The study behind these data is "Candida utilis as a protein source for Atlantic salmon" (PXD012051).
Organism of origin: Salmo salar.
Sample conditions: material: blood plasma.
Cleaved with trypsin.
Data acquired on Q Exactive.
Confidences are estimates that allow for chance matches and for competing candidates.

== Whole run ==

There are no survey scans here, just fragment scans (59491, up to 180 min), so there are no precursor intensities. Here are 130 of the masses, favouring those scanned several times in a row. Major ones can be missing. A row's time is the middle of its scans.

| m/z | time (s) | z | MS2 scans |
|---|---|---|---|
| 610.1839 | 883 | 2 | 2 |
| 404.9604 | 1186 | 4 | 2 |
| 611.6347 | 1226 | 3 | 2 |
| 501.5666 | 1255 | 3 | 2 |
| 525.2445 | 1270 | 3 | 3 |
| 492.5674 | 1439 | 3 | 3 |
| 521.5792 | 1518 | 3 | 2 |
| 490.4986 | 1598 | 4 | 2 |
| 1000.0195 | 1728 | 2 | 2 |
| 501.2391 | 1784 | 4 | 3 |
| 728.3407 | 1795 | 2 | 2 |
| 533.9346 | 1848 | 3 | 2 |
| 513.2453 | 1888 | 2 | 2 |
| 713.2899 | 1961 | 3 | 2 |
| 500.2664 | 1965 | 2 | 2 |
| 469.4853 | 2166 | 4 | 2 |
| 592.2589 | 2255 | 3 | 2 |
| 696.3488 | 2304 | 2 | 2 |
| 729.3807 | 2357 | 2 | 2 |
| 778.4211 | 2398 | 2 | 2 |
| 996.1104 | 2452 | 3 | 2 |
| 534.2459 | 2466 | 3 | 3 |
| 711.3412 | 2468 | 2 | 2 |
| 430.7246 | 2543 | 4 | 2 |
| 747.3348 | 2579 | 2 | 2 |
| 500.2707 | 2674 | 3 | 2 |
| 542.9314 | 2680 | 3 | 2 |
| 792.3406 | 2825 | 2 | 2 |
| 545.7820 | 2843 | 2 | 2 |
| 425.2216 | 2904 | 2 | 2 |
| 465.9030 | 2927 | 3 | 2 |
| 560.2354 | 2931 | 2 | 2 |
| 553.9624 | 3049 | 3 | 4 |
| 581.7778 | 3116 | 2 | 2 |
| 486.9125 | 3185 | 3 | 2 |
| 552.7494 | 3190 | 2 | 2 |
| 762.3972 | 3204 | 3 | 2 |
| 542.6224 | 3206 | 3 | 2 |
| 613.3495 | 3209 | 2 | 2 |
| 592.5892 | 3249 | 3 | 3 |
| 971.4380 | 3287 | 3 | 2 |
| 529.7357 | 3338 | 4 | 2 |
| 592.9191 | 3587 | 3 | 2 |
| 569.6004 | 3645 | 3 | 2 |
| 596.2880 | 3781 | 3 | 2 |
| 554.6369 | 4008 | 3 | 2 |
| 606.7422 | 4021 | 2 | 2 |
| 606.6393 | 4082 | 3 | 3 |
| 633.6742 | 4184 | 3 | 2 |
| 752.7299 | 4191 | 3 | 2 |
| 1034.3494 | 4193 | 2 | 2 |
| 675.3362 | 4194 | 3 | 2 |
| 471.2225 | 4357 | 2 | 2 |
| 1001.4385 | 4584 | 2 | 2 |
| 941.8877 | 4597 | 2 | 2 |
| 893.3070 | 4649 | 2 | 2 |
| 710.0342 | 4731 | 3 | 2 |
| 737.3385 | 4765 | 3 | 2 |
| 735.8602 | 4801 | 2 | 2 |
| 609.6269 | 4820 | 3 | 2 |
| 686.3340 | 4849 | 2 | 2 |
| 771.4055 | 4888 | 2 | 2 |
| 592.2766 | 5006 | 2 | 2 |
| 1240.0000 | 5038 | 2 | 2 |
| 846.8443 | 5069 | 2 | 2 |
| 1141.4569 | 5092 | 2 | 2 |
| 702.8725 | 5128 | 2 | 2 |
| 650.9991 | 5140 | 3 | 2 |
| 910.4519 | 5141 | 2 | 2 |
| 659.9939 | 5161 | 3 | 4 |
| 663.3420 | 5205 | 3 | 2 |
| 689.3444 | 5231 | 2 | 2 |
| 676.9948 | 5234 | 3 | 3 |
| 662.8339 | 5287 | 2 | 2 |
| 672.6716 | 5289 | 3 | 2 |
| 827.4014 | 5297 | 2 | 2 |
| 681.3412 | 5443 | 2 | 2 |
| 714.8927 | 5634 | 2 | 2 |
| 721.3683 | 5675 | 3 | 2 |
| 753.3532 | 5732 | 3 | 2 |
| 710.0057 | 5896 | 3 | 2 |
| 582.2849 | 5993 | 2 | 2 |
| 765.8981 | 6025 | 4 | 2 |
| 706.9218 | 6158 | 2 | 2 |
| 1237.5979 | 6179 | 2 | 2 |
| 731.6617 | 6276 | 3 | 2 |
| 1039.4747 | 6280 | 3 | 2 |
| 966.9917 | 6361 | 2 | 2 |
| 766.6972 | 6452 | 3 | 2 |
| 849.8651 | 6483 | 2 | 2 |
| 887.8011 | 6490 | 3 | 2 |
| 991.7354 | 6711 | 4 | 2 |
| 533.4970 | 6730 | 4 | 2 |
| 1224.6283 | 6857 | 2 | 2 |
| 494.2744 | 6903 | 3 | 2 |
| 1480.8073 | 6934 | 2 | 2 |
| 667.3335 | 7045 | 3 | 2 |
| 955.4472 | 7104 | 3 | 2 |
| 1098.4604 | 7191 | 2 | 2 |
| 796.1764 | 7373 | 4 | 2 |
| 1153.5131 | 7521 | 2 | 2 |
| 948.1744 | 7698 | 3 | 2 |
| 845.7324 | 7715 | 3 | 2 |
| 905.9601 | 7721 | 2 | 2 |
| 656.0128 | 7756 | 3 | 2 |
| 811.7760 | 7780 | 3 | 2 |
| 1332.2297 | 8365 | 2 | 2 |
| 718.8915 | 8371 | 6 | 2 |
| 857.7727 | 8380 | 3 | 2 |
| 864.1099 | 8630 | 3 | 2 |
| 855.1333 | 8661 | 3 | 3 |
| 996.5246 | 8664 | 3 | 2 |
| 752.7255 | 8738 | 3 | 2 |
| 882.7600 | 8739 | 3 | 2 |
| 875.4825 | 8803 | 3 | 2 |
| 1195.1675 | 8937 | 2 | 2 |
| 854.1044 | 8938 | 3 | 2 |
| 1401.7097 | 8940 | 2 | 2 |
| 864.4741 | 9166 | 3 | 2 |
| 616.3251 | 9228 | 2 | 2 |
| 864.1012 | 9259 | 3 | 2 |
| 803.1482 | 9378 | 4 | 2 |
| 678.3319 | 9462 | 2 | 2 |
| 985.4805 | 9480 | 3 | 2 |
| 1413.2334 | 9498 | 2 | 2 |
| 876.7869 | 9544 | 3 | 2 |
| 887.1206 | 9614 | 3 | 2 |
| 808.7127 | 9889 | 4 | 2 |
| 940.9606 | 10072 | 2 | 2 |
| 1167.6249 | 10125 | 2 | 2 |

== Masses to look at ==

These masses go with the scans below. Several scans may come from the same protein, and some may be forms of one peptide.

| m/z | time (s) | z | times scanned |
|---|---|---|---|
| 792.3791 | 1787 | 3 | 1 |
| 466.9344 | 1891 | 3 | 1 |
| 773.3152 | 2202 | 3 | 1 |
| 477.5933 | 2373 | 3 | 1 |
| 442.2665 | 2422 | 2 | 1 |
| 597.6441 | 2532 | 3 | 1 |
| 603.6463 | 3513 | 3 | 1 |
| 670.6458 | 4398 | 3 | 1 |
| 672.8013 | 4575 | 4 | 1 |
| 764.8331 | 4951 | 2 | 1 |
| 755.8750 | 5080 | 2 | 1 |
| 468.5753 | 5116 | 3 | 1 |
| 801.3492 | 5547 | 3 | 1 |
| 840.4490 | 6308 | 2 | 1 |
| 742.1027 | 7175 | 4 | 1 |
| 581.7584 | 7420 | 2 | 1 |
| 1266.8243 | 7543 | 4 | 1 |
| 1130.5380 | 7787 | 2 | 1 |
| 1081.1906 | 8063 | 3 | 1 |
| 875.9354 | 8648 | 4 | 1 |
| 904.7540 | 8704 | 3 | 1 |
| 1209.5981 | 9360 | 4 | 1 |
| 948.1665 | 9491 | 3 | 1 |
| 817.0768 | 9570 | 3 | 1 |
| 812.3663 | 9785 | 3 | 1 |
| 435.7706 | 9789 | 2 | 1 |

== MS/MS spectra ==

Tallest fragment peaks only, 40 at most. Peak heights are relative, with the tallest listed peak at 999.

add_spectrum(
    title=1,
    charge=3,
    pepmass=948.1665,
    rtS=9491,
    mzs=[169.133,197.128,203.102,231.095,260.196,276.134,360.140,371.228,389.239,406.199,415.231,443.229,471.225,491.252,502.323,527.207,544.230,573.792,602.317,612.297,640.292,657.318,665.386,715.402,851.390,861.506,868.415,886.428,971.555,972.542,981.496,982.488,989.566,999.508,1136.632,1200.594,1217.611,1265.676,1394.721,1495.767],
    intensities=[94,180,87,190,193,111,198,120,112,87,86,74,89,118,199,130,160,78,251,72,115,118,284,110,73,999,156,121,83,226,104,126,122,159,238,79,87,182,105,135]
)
Marked peaks: y2+ 260.20 | int. TEE 360.14 | y3-H2O+ 371.23 | y3+ 389.24 | b5-NH3+ 527.21 | b5+ 544.23 | b6-NH3+ 640.29 | b6+ 657.32 | b8-H2O+ 868.42 | b8+ 886.43 | b9-H2O+ 981.50 | b9-NH3+ 982.49 | b9+ 999.51 | b11-NH3+ 1200.59 | b11+ 1217.61
Ranked matches: {"LSDNNIQTIFAITEEFQPVYKELK picked at isotope +2": "90%"}

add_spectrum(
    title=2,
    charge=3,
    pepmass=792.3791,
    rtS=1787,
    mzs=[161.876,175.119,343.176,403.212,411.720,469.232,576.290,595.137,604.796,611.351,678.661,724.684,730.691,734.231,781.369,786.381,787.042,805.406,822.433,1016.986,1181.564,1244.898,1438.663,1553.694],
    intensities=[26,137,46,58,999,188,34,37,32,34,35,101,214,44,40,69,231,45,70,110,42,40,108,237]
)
Marked peaks: y1+ 175.12 | b3+ 343.18 | y6-NH3++ 403.21 | y6++ 411.72 | y7++ 469.23 | precursor-H2O+++ 786.38 | y6-NH3+ 805.41 | y6+ 822.43 | y18++ 1016.99 | b11+ 1181.56 | b14+ 1438.66 | b15+ 1553.69
Ranked matches: {"ADRPGFASHLEAADDHPRQER": "90%"}

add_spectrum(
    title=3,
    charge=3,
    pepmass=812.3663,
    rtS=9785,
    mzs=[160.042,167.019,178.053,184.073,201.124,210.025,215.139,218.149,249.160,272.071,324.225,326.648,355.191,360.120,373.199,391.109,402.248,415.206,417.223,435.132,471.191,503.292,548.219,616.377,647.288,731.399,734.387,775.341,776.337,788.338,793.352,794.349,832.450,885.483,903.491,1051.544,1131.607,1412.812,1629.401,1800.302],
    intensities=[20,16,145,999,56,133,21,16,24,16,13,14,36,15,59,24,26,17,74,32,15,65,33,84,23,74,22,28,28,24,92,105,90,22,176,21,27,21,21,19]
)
Marked peaks: -
Ranked matches: no peptide assigned

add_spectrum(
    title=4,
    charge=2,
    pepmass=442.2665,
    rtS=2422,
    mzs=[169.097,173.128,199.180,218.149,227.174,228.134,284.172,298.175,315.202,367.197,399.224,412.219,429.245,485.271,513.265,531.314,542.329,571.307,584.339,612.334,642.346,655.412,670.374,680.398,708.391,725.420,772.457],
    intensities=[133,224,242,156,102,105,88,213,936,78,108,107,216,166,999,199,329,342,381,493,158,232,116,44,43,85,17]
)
Marked peaks: a2+ 199.18 | y2+ 218.15 | b2+ 227.17 | y3-NH3+ 298.18 | y3+ 315.20 | y4-NH3+ 412.22 | y4+ 429.25 | y5+ 542.33
Ranked matches: {"LLDLNPAK": "99%"}

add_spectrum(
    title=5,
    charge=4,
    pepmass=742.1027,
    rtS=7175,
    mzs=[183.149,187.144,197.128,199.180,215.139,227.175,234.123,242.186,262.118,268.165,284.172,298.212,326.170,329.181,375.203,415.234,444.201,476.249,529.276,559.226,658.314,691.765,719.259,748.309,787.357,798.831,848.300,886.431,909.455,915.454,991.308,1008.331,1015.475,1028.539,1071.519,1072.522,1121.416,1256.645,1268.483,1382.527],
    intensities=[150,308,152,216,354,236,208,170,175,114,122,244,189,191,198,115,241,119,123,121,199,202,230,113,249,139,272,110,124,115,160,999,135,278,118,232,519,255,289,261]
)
Marked peaks: int. IT-CO 187.14 | int. IT-H2O 197.13 | int. IT 215.14 | int. FN-CO 234.12 | b2+ 242.19 | int. FN 262.12 | int. PLG 268.17 | y2+ 284.17 | int. TLN 329.18 | int. LNF 375.20 | int. PLGF 415.23 | y3+ 444.20 | int. TLNF 476.25 | int. PLGFN 529.28 | y4+ 559.23 | int. PLGFNE 658.31 | y10++ 691.77 | y5+ 719.26 | y11++ 748.31 | y12++ 798.83 | y6+ 848.30 | y7-NH3+ 991.31 | y7+ 1008.33 | b9+ 1028.54 | y8+ 1121.42 | b11+ 1256.65 | y9+ 1268.48 | y10+ 1382.53
Ranked matches: {"IKPLGFNEEVEITLNFIC[Carbamidomethyl]EC[Carbamidomethyl]DC[Carbamidomethyl]HK": "99%"}

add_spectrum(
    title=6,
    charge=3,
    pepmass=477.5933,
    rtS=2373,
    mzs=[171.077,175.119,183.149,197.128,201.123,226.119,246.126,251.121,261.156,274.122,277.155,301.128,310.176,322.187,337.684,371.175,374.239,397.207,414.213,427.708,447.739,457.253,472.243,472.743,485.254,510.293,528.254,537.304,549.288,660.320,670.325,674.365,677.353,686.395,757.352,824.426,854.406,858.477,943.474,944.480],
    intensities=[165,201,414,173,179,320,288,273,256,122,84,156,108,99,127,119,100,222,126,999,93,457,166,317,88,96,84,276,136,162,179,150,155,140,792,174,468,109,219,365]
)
Marked peaks: y2+ 261.16 | y5++ 337.68 | y3+ 374.24 | b8++ 447.74 | y4+ 537.30 | y5+ 674.37 | y7+ 858.48
Ranked matches: {"TDKEVALHYLNK": "90%"}

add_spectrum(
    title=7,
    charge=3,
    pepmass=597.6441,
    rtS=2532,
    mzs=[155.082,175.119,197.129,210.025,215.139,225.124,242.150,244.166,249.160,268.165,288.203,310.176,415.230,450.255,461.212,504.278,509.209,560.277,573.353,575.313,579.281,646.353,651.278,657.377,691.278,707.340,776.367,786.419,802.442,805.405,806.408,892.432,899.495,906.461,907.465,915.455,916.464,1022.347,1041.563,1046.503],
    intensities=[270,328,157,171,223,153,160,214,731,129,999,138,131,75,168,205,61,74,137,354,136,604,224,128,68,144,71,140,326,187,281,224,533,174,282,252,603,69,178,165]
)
Marked peaks: int. PG 155.08 | y1+ 175.12 | b2-NH3+ 225.12 | b2+ 242.15 | y2+ 288.20 | y9++ 450.26 | y4+ 504.28 | y5+ 575.31 | y6+ 646.35 | y8+ 802.44 | b9+ 892.43 | y9+ 899.50 | y11+ 1041.56 | b11+ 1046.50
Ranked matches: {"LQGNEHAAAPGVAATDLR": "99%"}

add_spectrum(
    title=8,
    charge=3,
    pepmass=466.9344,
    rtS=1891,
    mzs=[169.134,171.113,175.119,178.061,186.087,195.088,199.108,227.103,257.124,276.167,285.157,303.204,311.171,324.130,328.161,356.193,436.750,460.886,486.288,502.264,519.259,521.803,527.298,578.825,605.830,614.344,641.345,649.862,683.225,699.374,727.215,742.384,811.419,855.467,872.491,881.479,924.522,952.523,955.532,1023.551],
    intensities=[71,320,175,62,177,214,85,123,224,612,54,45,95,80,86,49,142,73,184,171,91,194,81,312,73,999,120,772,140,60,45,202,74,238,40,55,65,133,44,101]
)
Marked peaks: b2+ 171.11 | y1+ 175.12 | int. AN 186.09 | int. PE-CO 199.11 | int. PE 227.10 | int. AAN 257.12 | y2+ 276.17 | int. NAV 285.16 | int. AANA 328.16 | b4+ 356.19 | y7++ 436.75 | y8++ 486.29 | y4+ 502.26 | y9++ 521.80 | y10++ 578.83 | y11-NH3++ 605.83 | y11++ 614.34 | y12++ 649.86 | y6-NH3+ 742.38 | y7-NH3+ 855.47 | y7+ 872.49
Ranked matches: {"VAANAVITRPETR picked at isotope +1": "90%", "TFVVPLQSKSHR": "5%"}

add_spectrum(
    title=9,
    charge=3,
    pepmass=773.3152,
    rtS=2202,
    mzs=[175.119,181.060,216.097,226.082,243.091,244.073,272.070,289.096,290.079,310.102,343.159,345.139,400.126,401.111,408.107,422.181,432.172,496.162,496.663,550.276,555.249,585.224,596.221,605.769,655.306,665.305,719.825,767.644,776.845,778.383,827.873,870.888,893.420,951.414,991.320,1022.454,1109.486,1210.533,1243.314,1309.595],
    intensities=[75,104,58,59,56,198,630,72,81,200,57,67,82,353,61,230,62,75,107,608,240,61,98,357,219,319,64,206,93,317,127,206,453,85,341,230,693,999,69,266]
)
Marked peaks: y1+ 175.12 | int. TN 216.10 | b2-NH3+ 272.07 | b2+ 289.10 | int. C[Carbamidomethyl]E 290.08 | int. NEV 343.16 | int. TNE 345.14 | b3-H2O+ 400.13 | b3-NH3+ 401.11 | y3+ 422.18 | int. STNE 432.17 | y4+ 550.28 | y9++ 555.25 | y10++ 605.77 | y11++ 655.31 | y5+ 665.31 | y12++ 719.83 | precursor-NH3+++ 767.64 | y13++ 776.85 | y6+ 778.38 | y15++ 870.89 | y7+ 893.42 | b8-H2O+ 991.32 | y8+ 1022.45 | y9+ 1109.49 | y10+ 1210.53 | y11+ 1309.60
Ranked matches: {"QC[Carbamidomethyl]EC[Carbamidomethyl]STNEVTSEDLDKSC[Carbamidomethyl]R": "99%"}

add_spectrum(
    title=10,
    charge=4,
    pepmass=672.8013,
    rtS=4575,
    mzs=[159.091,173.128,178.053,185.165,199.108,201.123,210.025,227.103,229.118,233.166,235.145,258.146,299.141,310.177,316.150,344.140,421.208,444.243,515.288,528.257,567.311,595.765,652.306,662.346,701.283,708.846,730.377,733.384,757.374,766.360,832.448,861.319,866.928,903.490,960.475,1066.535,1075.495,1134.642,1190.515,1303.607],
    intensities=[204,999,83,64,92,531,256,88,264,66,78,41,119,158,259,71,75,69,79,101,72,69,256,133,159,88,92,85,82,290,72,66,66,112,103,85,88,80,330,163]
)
Marked peaks: W immonium 159.09 | y2-H2O+ 258.15 | y5++ 310.18 | b6+ 701.28 | y6+ 733.38 | y7+ 832.45 | b7+ 861.32 | y8+ 903.49 | y9+ 1066.54
Ranked matches: {"ERDANDC[Carbamidomethyl]WFYYTYAVNNKTEK picked at isotope +1": "90%"}

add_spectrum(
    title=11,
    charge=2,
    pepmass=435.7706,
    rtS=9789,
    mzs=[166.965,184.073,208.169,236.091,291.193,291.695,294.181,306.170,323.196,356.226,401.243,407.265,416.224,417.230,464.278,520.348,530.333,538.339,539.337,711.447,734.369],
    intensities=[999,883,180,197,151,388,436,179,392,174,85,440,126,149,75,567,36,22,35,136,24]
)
Marked peaks: b5++ 306.17 | a3+ 323.20 | y3+ 407.27 | b4+ 464.28 | y4+ 520.35
Ranked matches: {"GRHLFLK": "35%", "something else": "65%"}

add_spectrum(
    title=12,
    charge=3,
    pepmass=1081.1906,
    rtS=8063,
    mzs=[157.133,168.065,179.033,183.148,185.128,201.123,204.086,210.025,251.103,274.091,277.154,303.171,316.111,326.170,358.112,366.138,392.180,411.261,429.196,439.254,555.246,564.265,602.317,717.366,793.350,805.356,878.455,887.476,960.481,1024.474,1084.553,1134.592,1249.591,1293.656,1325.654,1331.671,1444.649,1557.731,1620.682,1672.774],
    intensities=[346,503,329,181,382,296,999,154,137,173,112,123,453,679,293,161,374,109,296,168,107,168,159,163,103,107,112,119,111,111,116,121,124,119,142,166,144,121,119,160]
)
Marked peaks: a2+ 157.13 | b2+ 185.13 | b4+ 429.20 | y6+ 717.37 | y8+ 960.48 | y17++ 1024.47 | y12+ 1444.65 | y13+ 1557.73 | y14+ 1672.77
Ranked matches: {"LAEDYPIDLYYLVDLSYSM[Oxidation]KDDLENVK picked at isotope +1": "90%"}

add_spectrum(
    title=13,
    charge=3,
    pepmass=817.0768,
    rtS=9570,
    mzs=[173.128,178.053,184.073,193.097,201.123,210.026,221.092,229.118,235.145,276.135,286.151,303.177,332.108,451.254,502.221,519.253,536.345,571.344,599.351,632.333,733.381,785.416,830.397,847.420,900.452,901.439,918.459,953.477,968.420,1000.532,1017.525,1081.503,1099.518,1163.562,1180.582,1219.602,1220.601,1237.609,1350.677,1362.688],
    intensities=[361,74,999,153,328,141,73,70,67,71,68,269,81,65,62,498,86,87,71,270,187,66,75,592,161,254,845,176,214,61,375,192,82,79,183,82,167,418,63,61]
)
Marked peaks: int. LS-CO 173.13 | int. GY-CO 193.10 | int. LS 201.12 | int. GY 221.09 | int. FQ 276.14 | y2-NH3+ 286.15 | y2+ 303.18 | y4-NH3+ 502.22 | y4+ 519.25 | y5+ 632.33 | y6+ 733.38 | y7-NH3+ 830.40 | y7+ 847.42 | y8-H2O+ 900.45 | y8-NH3+ 901.44 | y8+ 918.46 | b8-H2O+ 968.42 | y9+ 1017.53 | b9-H2O+ 1081.50 | b9+ 1099.52 | y10-NH3+ 1163.56 | y10+ 1180.58 | y11-H2O+ 1219.60 | y11-NH3+ 1220.60 | y11+ 1237.61 | y12+ 1350.68
Ranked matches: {"VSFQEYMTLIGYVANTLSEQR": "99%"}

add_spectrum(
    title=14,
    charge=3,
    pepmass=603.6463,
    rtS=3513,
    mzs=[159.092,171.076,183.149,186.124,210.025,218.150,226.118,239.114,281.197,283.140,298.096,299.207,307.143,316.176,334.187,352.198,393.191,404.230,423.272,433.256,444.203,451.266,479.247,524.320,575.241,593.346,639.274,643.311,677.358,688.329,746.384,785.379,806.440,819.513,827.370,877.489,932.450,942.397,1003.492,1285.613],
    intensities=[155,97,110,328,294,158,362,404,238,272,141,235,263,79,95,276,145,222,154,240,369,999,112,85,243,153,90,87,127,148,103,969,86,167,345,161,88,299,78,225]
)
Marked peaks: b2+ 186.12 | int. PQ 226.12 | b3-H2O+ 281.20 | int. QPG 283.14 | int. HC[Carbamidomethyl] 298.10 | b3+ 299.21 | y2+ 307.14 | y6++ 393.19 | y3+ 444.20 | int. PLMH 479.25 | b5+ 524.32 | y4+ 575.24 | int. PLMHC[Carbamidomethyl] 639.27 | y11++ 643.31 | y5+ 688.33 | y6+ 785.38 | b8+ 806.44 | b9+ 877.49 | y7+ 932.45 | y8+ 1003.49 | y11+ 1285.61
Ranked matches: {"GKLPQPGQAFPLMHC[Carbamidomethyl]K": "99%"}

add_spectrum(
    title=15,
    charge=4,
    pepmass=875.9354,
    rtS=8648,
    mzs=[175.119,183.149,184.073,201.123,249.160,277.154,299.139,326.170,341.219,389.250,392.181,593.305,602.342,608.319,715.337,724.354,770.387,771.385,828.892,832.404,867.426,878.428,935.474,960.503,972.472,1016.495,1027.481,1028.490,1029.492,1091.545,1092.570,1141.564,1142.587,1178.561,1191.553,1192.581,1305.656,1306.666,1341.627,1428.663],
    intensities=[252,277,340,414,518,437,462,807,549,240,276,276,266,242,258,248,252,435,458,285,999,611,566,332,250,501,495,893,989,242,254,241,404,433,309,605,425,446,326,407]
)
Marked peaks: int. PID 326.17 | b3+ 389.25 | int. DLY 392.18 | y5+ 602.34 | y13++ 771.39 | y14++ 828.89 | y7+ 832.40 | b7+ 867.43 | y15++ 878.43 | y8+ 960.50 | y17++ 1016.50 | y9+ 1091.55 | y10+ 1178.56 | b10+ 1192.58 | b11+ 1305.66 | b11+ isotope 1306.67 | y11+ 1341.63 | y12+ 1428.66
Ranked matches: {"FKLAEDYPIDLYYLVDLSYSMKDDLENVK picked at isotope +1": "99%"}

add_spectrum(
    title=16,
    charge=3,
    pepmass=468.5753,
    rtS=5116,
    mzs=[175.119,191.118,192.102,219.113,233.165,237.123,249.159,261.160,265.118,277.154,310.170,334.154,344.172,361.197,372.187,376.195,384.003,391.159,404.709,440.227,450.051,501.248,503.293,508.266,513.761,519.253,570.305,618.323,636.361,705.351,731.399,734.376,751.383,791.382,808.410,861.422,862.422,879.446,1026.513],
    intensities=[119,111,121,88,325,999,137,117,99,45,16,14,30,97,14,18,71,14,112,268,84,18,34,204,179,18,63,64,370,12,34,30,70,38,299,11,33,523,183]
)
Marked peaks: y1+ 175.12 | int. FA-CO 191.12 | int. FA 219.11 | int. LF-CO 233.17 | a2+ 237.12 | int. YL-CO 249.16 | int. LF 261.16 | b2+ 265.12 | int. YL 277.15 | y4-NH3++ 310.17 | int. FW 334.15 | y2-NH3+ 344.17 | y2+ 361.20 | int. AGDK 372.19 | y5++ 376.20 | int. FAGD 391.16 | y6++ 404.71 | y7++ 440.23 | y3+ 508.27 | y8++ 513.76 | y9++ 570.31 | y4+ 636.36 | y5+ 751.38 | y6-NH3+ 791.38 | y6+ 808.41 | y7-NH3+ 862.42 | y7+ 879.45 | y8+ 1026.51
Ranked matches: {"TYLFAGDKFWR": "99%"}

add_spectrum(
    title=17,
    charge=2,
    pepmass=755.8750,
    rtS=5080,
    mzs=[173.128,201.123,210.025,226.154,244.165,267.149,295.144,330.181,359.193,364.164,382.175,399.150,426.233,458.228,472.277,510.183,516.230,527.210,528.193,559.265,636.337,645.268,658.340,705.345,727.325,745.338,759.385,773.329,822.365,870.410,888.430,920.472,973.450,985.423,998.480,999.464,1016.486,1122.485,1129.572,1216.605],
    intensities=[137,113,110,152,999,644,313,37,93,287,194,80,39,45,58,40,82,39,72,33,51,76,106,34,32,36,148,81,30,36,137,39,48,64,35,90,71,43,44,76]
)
Marked peaks: int. SL-CO 173.13 | int. SL 201.12 | y2-H2O+ 226.15 | y2+ 244.17 | a2+ 267.15 | b2+ 295.14 | y3+ 359.19 | b3-H2O+ 364.16 | b3+ 382.18 | int. SLQE 458.23 | y4+ 472.28 | y6+ 658.34 | y7+ 759.39 | y8+ 888.43 | y9-H2O+ 998.48 | y9-NH3+ 999.46 | y9+ 1016.49 | y10+ 1129.57 | y11+ 1216.61
Ranked matches: {"FFSLQETGEIDPK": "99%"}

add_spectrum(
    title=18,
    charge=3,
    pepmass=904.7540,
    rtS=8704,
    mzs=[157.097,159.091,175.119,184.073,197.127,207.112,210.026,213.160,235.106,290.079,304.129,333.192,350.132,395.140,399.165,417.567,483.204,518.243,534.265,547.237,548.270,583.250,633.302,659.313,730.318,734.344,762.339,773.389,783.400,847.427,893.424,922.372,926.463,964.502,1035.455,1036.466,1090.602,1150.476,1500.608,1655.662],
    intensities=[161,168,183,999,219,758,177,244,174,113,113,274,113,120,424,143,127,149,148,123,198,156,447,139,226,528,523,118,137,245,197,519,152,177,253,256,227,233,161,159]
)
Marked peaks: W immonium 159.09 | b2+ 213.16 | y2+ 333.19 | int. DSF 350.13 | int. PDW 399.17 | int. PSPDW 583.25 | y5+ 633.30 | int. PSPDWF 730.32 | y6+ 762.34 | y7+ 922.37 | y8+ 1035.46 | y8+ isotope 1036.47 | y9+ 1150.48
Ranked matches: {"IVPSPDWFLGVDSFDLC[Carbamidomethyl]EGDQWK picked at isotope +2": "90%"}

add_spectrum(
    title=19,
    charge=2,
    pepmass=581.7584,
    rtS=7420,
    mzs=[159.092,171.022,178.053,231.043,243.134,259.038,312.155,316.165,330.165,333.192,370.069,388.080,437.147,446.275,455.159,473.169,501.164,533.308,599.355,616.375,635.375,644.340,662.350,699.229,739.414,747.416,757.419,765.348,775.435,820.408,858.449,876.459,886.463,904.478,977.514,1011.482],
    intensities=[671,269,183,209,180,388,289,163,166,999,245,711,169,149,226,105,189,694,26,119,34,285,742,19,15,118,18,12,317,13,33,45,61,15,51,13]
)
Marked peaks: W immonium 159.09 | a2+ 231.04 | int. EL 243.13 | b2+ 259.04 | int. LES-H2O 312.16 | y2-NH3+ 316.17 | int. LES 330.17 | y2+ 333.19 | b3-H2O+ 370.07 | b3+ 388.08 | y3+ 446.28 | a4+ 473.17 | b4+ 501.16 | y4+ 533.31 | y5-H2O+ 644.34 | y5+ 662.35 | b6-H2O+ 699.23 | y6-H2O+ 757.42 | y6+ 775.44 | y7-H2O+ 886.46 | y7+ 904.48
Ranked matches: {"C[Pyro-carbamidomethyl]DELESLWK": "75%", "something else": "25%"}

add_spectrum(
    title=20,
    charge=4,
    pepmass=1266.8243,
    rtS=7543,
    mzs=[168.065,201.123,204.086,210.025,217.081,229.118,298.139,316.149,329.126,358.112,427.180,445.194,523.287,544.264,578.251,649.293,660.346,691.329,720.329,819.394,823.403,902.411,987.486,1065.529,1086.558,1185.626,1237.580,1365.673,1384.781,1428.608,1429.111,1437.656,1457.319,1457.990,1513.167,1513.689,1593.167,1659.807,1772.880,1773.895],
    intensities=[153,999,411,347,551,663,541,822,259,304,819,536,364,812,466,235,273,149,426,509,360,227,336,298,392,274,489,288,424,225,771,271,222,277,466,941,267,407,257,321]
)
Marked peaks: -
Ranked matches: no confident match

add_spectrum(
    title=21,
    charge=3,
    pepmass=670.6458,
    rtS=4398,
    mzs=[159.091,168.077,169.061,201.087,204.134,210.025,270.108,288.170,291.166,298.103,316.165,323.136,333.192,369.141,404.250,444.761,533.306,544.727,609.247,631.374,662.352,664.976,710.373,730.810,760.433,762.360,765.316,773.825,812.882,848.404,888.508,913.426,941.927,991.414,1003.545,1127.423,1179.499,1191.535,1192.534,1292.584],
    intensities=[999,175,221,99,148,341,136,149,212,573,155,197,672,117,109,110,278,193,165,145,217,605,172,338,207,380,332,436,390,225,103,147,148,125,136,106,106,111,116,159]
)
Marked peaks: W immonium 159.09 | b2-H2O+ 168.08 | b2-NH3+ 169.06 | int. EA 201.09 | b3-NH3+ 298.10 | y2-NH3+ 316.17 | y2+ 333.19 | b4-NH3+ 369.14 | y4+ 533.31 | b10-H2O++ 544.73 | b11-H2O++ 609.25 | y5+ 662.35 | precursor-NH3+++ 664.98 | b13-NH3++ 730.81 | y12++ 762.36 | b14-H2O++ 773.83 | y13++ 812.88 | y14++ 848.40 | b9+ 991.41
Ranked matches: {"QGEATSTRC[Carbamidomethyl]DELESLWK": "90%"}

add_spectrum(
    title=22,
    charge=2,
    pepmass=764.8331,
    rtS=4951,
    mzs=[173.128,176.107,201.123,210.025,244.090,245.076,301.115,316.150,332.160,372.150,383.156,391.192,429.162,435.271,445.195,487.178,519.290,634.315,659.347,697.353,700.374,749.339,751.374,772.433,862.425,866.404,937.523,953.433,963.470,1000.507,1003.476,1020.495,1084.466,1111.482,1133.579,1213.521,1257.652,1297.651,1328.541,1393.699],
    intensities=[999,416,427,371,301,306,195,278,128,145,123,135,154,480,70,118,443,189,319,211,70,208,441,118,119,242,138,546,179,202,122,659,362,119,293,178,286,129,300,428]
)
Marked peaks: a2+ 173.13 | b2+ 201.12 | b3+ 316.15 | y3+ 435.27 | b4+ 445.20 | y6+ 751.37 | y7+ 866.40 | y8+ 953.43 | y9+ 1084.47 | y10+ 1213.52 | y11+ 1328.54
Ranked matches: {"SIDEMSDNSDLRF": "99%"}

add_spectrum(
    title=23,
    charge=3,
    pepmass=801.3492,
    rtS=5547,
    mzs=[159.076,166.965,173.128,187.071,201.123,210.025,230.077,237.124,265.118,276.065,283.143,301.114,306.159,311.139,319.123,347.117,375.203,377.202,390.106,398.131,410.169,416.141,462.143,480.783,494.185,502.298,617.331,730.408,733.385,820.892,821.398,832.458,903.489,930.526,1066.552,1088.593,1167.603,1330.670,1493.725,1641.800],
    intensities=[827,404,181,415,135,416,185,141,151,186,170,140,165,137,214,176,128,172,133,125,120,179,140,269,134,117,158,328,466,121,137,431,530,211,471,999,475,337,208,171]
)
Marked peaks: a2+ 159.08 | b2+ 187.07 | int. ND 230.08 | int. YT-CO 237.12 | int. YT 265.12 | int. DC[Carbamidomethyl] 276.07 | int. FY-CO 283.14 | b3+ 301.11 | int. FY 311.14 | int. C[Carbamidomethyl]W-CO 319.12 | int. C[Carbamidomethyl]W 347.12 | y3+ 377.20 | int. NDC[Carbamidomethyl] 390.11 | b4-H2O+ 398.13 | b4+ 416.14 | int. DC[Carbamidomethyl]W 462.14 | int. C[Carbamidomethyl]WF 494.19 | y6+ 733.39 | y7+ 832.46 | y8+ 903.49 | y9+ 1066.55 | y10+ 1167.60 | y11+ 1330.67 | y12+ 1493.73
Ranked matches: {"DANDC[Carbamidomethyl]WFYYTYAVNNKTEK": "99%"}

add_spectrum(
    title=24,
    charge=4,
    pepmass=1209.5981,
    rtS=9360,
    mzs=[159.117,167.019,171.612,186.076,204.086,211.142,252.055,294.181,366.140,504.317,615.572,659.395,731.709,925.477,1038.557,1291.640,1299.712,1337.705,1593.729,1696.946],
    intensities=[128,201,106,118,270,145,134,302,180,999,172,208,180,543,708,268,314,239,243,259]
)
Marked peaks: -
Ranked matches: no confident match

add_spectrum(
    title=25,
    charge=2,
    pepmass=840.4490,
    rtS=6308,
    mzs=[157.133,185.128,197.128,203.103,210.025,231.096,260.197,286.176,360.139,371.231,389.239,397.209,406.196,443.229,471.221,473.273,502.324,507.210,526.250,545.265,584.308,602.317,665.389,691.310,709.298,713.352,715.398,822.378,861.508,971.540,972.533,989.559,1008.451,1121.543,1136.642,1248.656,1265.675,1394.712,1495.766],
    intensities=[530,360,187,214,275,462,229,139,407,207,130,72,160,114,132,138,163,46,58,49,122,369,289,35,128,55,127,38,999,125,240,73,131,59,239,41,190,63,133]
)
Marked peaks: a2+ 157.13 | b2+ 185.13 | int. PV 197.13 | int. TE-CO 203.10 | int. TE 231.10 | y2+ 260.20 | b3+ 286.18 | int. TEE 360.14 | y3-H2O+ 371.23 | y3+ 389.24 | b4-H2O+ 397.21 | int. YLE 406.20 | int. PVYL 473.27 | y4+ 502.32 | int. TEEF 507.21 | b5-H2O+ 526.25 | int. PVYLE 602.32 | y5+ 665.39 | int. PVYLEL 715.40 | y7+ 861.51 | y8-NH3+ 972.53 | y8+ 989.56 | y9+ 1136.64 | y10-NH3+ 1248.66 | y10+ 1265.68 | y11+ 1394.71 | y12+ 1495.77
Ranked matches: {"AITEEFQPVYLELK": "99%"}

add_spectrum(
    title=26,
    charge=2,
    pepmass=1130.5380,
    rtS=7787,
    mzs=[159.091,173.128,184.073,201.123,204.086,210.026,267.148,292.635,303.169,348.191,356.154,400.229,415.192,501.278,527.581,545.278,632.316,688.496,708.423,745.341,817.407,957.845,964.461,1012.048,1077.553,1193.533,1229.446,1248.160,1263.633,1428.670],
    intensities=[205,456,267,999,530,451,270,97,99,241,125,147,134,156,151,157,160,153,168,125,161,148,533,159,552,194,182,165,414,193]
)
Marked peaks: W immonium 159.09 | a2+ 173.13 | b2+ 201.12 | b3+ 348.19 | y5+ 632.32 | y7+ 817.41 | y8+ 964.46 | y9+ 1077.55 | y10+ 1263.63
Ranked matches: {"TVFFAGNEMWIFNADQIEK": "90%"}

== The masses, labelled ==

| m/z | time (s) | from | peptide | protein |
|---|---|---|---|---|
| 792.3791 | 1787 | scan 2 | ADRPGFASHLEAADDHPRQER | ITB1 |
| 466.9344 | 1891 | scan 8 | VAANAVITRPETR picked at isotope +1 | a variant or close relative of tf1 |
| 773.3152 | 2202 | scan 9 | QC[Carbamidomethyl]EC[Carbamidomethyl]STNEVTSEDLDKSC[Carbamidomethyl]R | ITB1 |
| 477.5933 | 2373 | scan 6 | TDKEVALHYLNK | 72 kDa type IV collagenase (A0A1S3KVU5) |
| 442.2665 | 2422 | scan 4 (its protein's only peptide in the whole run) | LLDLNPAK | cdc7 (rests on one peptide) |
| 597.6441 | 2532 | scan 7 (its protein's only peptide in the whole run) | LQGNEHAAAPGVAATDLR | Intelectin (A0A1S3MFB1) (rests on one peptide) |
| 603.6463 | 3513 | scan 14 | GKLPQPGQAFPLMHC[Carbamidomethyl]K | a variant or close relative of ITB1 |
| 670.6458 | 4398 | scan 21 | QGEATSTRC[Carbamidomethyl]DELESLWK | ITB1 |
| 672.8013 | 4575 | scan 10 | ERDANDC[Carbamidomethyl]WFYYTYAVNNKTEK picked at isotope +1 | ITB1 |
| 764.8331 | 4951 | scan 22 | SIDEMSDNSDLRF | Haptoglobin-like (A0A1S3R0A6) |
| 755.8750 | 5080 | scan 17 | FFSLQETGEIDPK | 72 kDa type IV collagenase (A0A1S3KVU5) |
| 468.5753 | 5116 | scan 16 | TYLFAGDKFWR | 72 kDa type IV collagenase (A0A1S3KVU5) |
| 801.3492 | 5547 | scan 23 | DANDC[Carbamidomethyl]WFYYTYAVNNKTEK | ITB1 |
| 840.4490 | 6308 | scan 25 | AITEEFQPVYLELK | ITB1 |
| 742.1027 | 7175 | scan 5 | IKPLGFNEEVEITLNFIC[Carbamidomethyl]EC[Carbamidomethyl]DC[Carbamidomethyl]HK | ITB1 |
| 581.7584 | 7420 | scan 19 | C[Pyro-carbamidomethyl]DELESLWK (uncertain) | ITB1, if the peptide is right |
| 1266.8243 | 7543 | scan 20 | no label | - |
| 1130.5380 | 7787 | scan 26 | TVFFAGNEMWIFNADQIEK | 72 kDa type IV collagenase (A0A1S3KVU5) |
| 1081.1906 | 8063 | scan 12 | LAEDYPIDLYYLVDLSYSM[Oxidation]KDDLENVK picked at isotope +1 | ITB1 |
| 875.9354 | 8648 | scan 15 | FKLAEDYPIDLYYLVDLSYSMKDDLENVK picked at isotope +1 | ITB1 |
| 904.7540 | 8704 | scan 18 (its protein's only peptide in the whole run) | IVPSPDWFLGVDSFDLC[Carbamidomethyl]EGDQWK picked at isotope +2 | SPON2 (rests on one peptide) |
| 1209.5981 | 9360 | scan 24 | no label | - |
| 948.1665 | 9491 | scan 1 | LSDNNIQTIFAITEEFQPVYKELK picked at isotope +2 | a variant or close relative of ITB1 |
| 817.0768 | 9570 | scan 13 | VSFQEYMTLIGYVANTLSEQR | s10ag |
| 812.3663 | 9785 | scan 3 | no label | - |
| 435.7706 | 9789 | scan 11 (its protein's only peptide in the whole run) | GRHLFLK (only a guess) | LOW QUALITY PROTEIN: protein FAM13B-like (A0A1S3SUZ1), if the peptide is right (rests on one peptide) |

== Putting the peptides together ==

- Scans 1, 2, 5, 9, 10, 12, 14, 15, 21, 23 and 25: 11 peptides of Integrin beta (ITB1, C0HBK5) or of its close relatives. Scan 19 may belong here too.
- Scans 6, 16, 17 and 26: 4 peptides of 72 kDa type IV collagenase (LOC106562416, A0A1S3KVU5). These scans cover residues 46-57, 81-93, 530-548 and 578-588 of its 659 residues.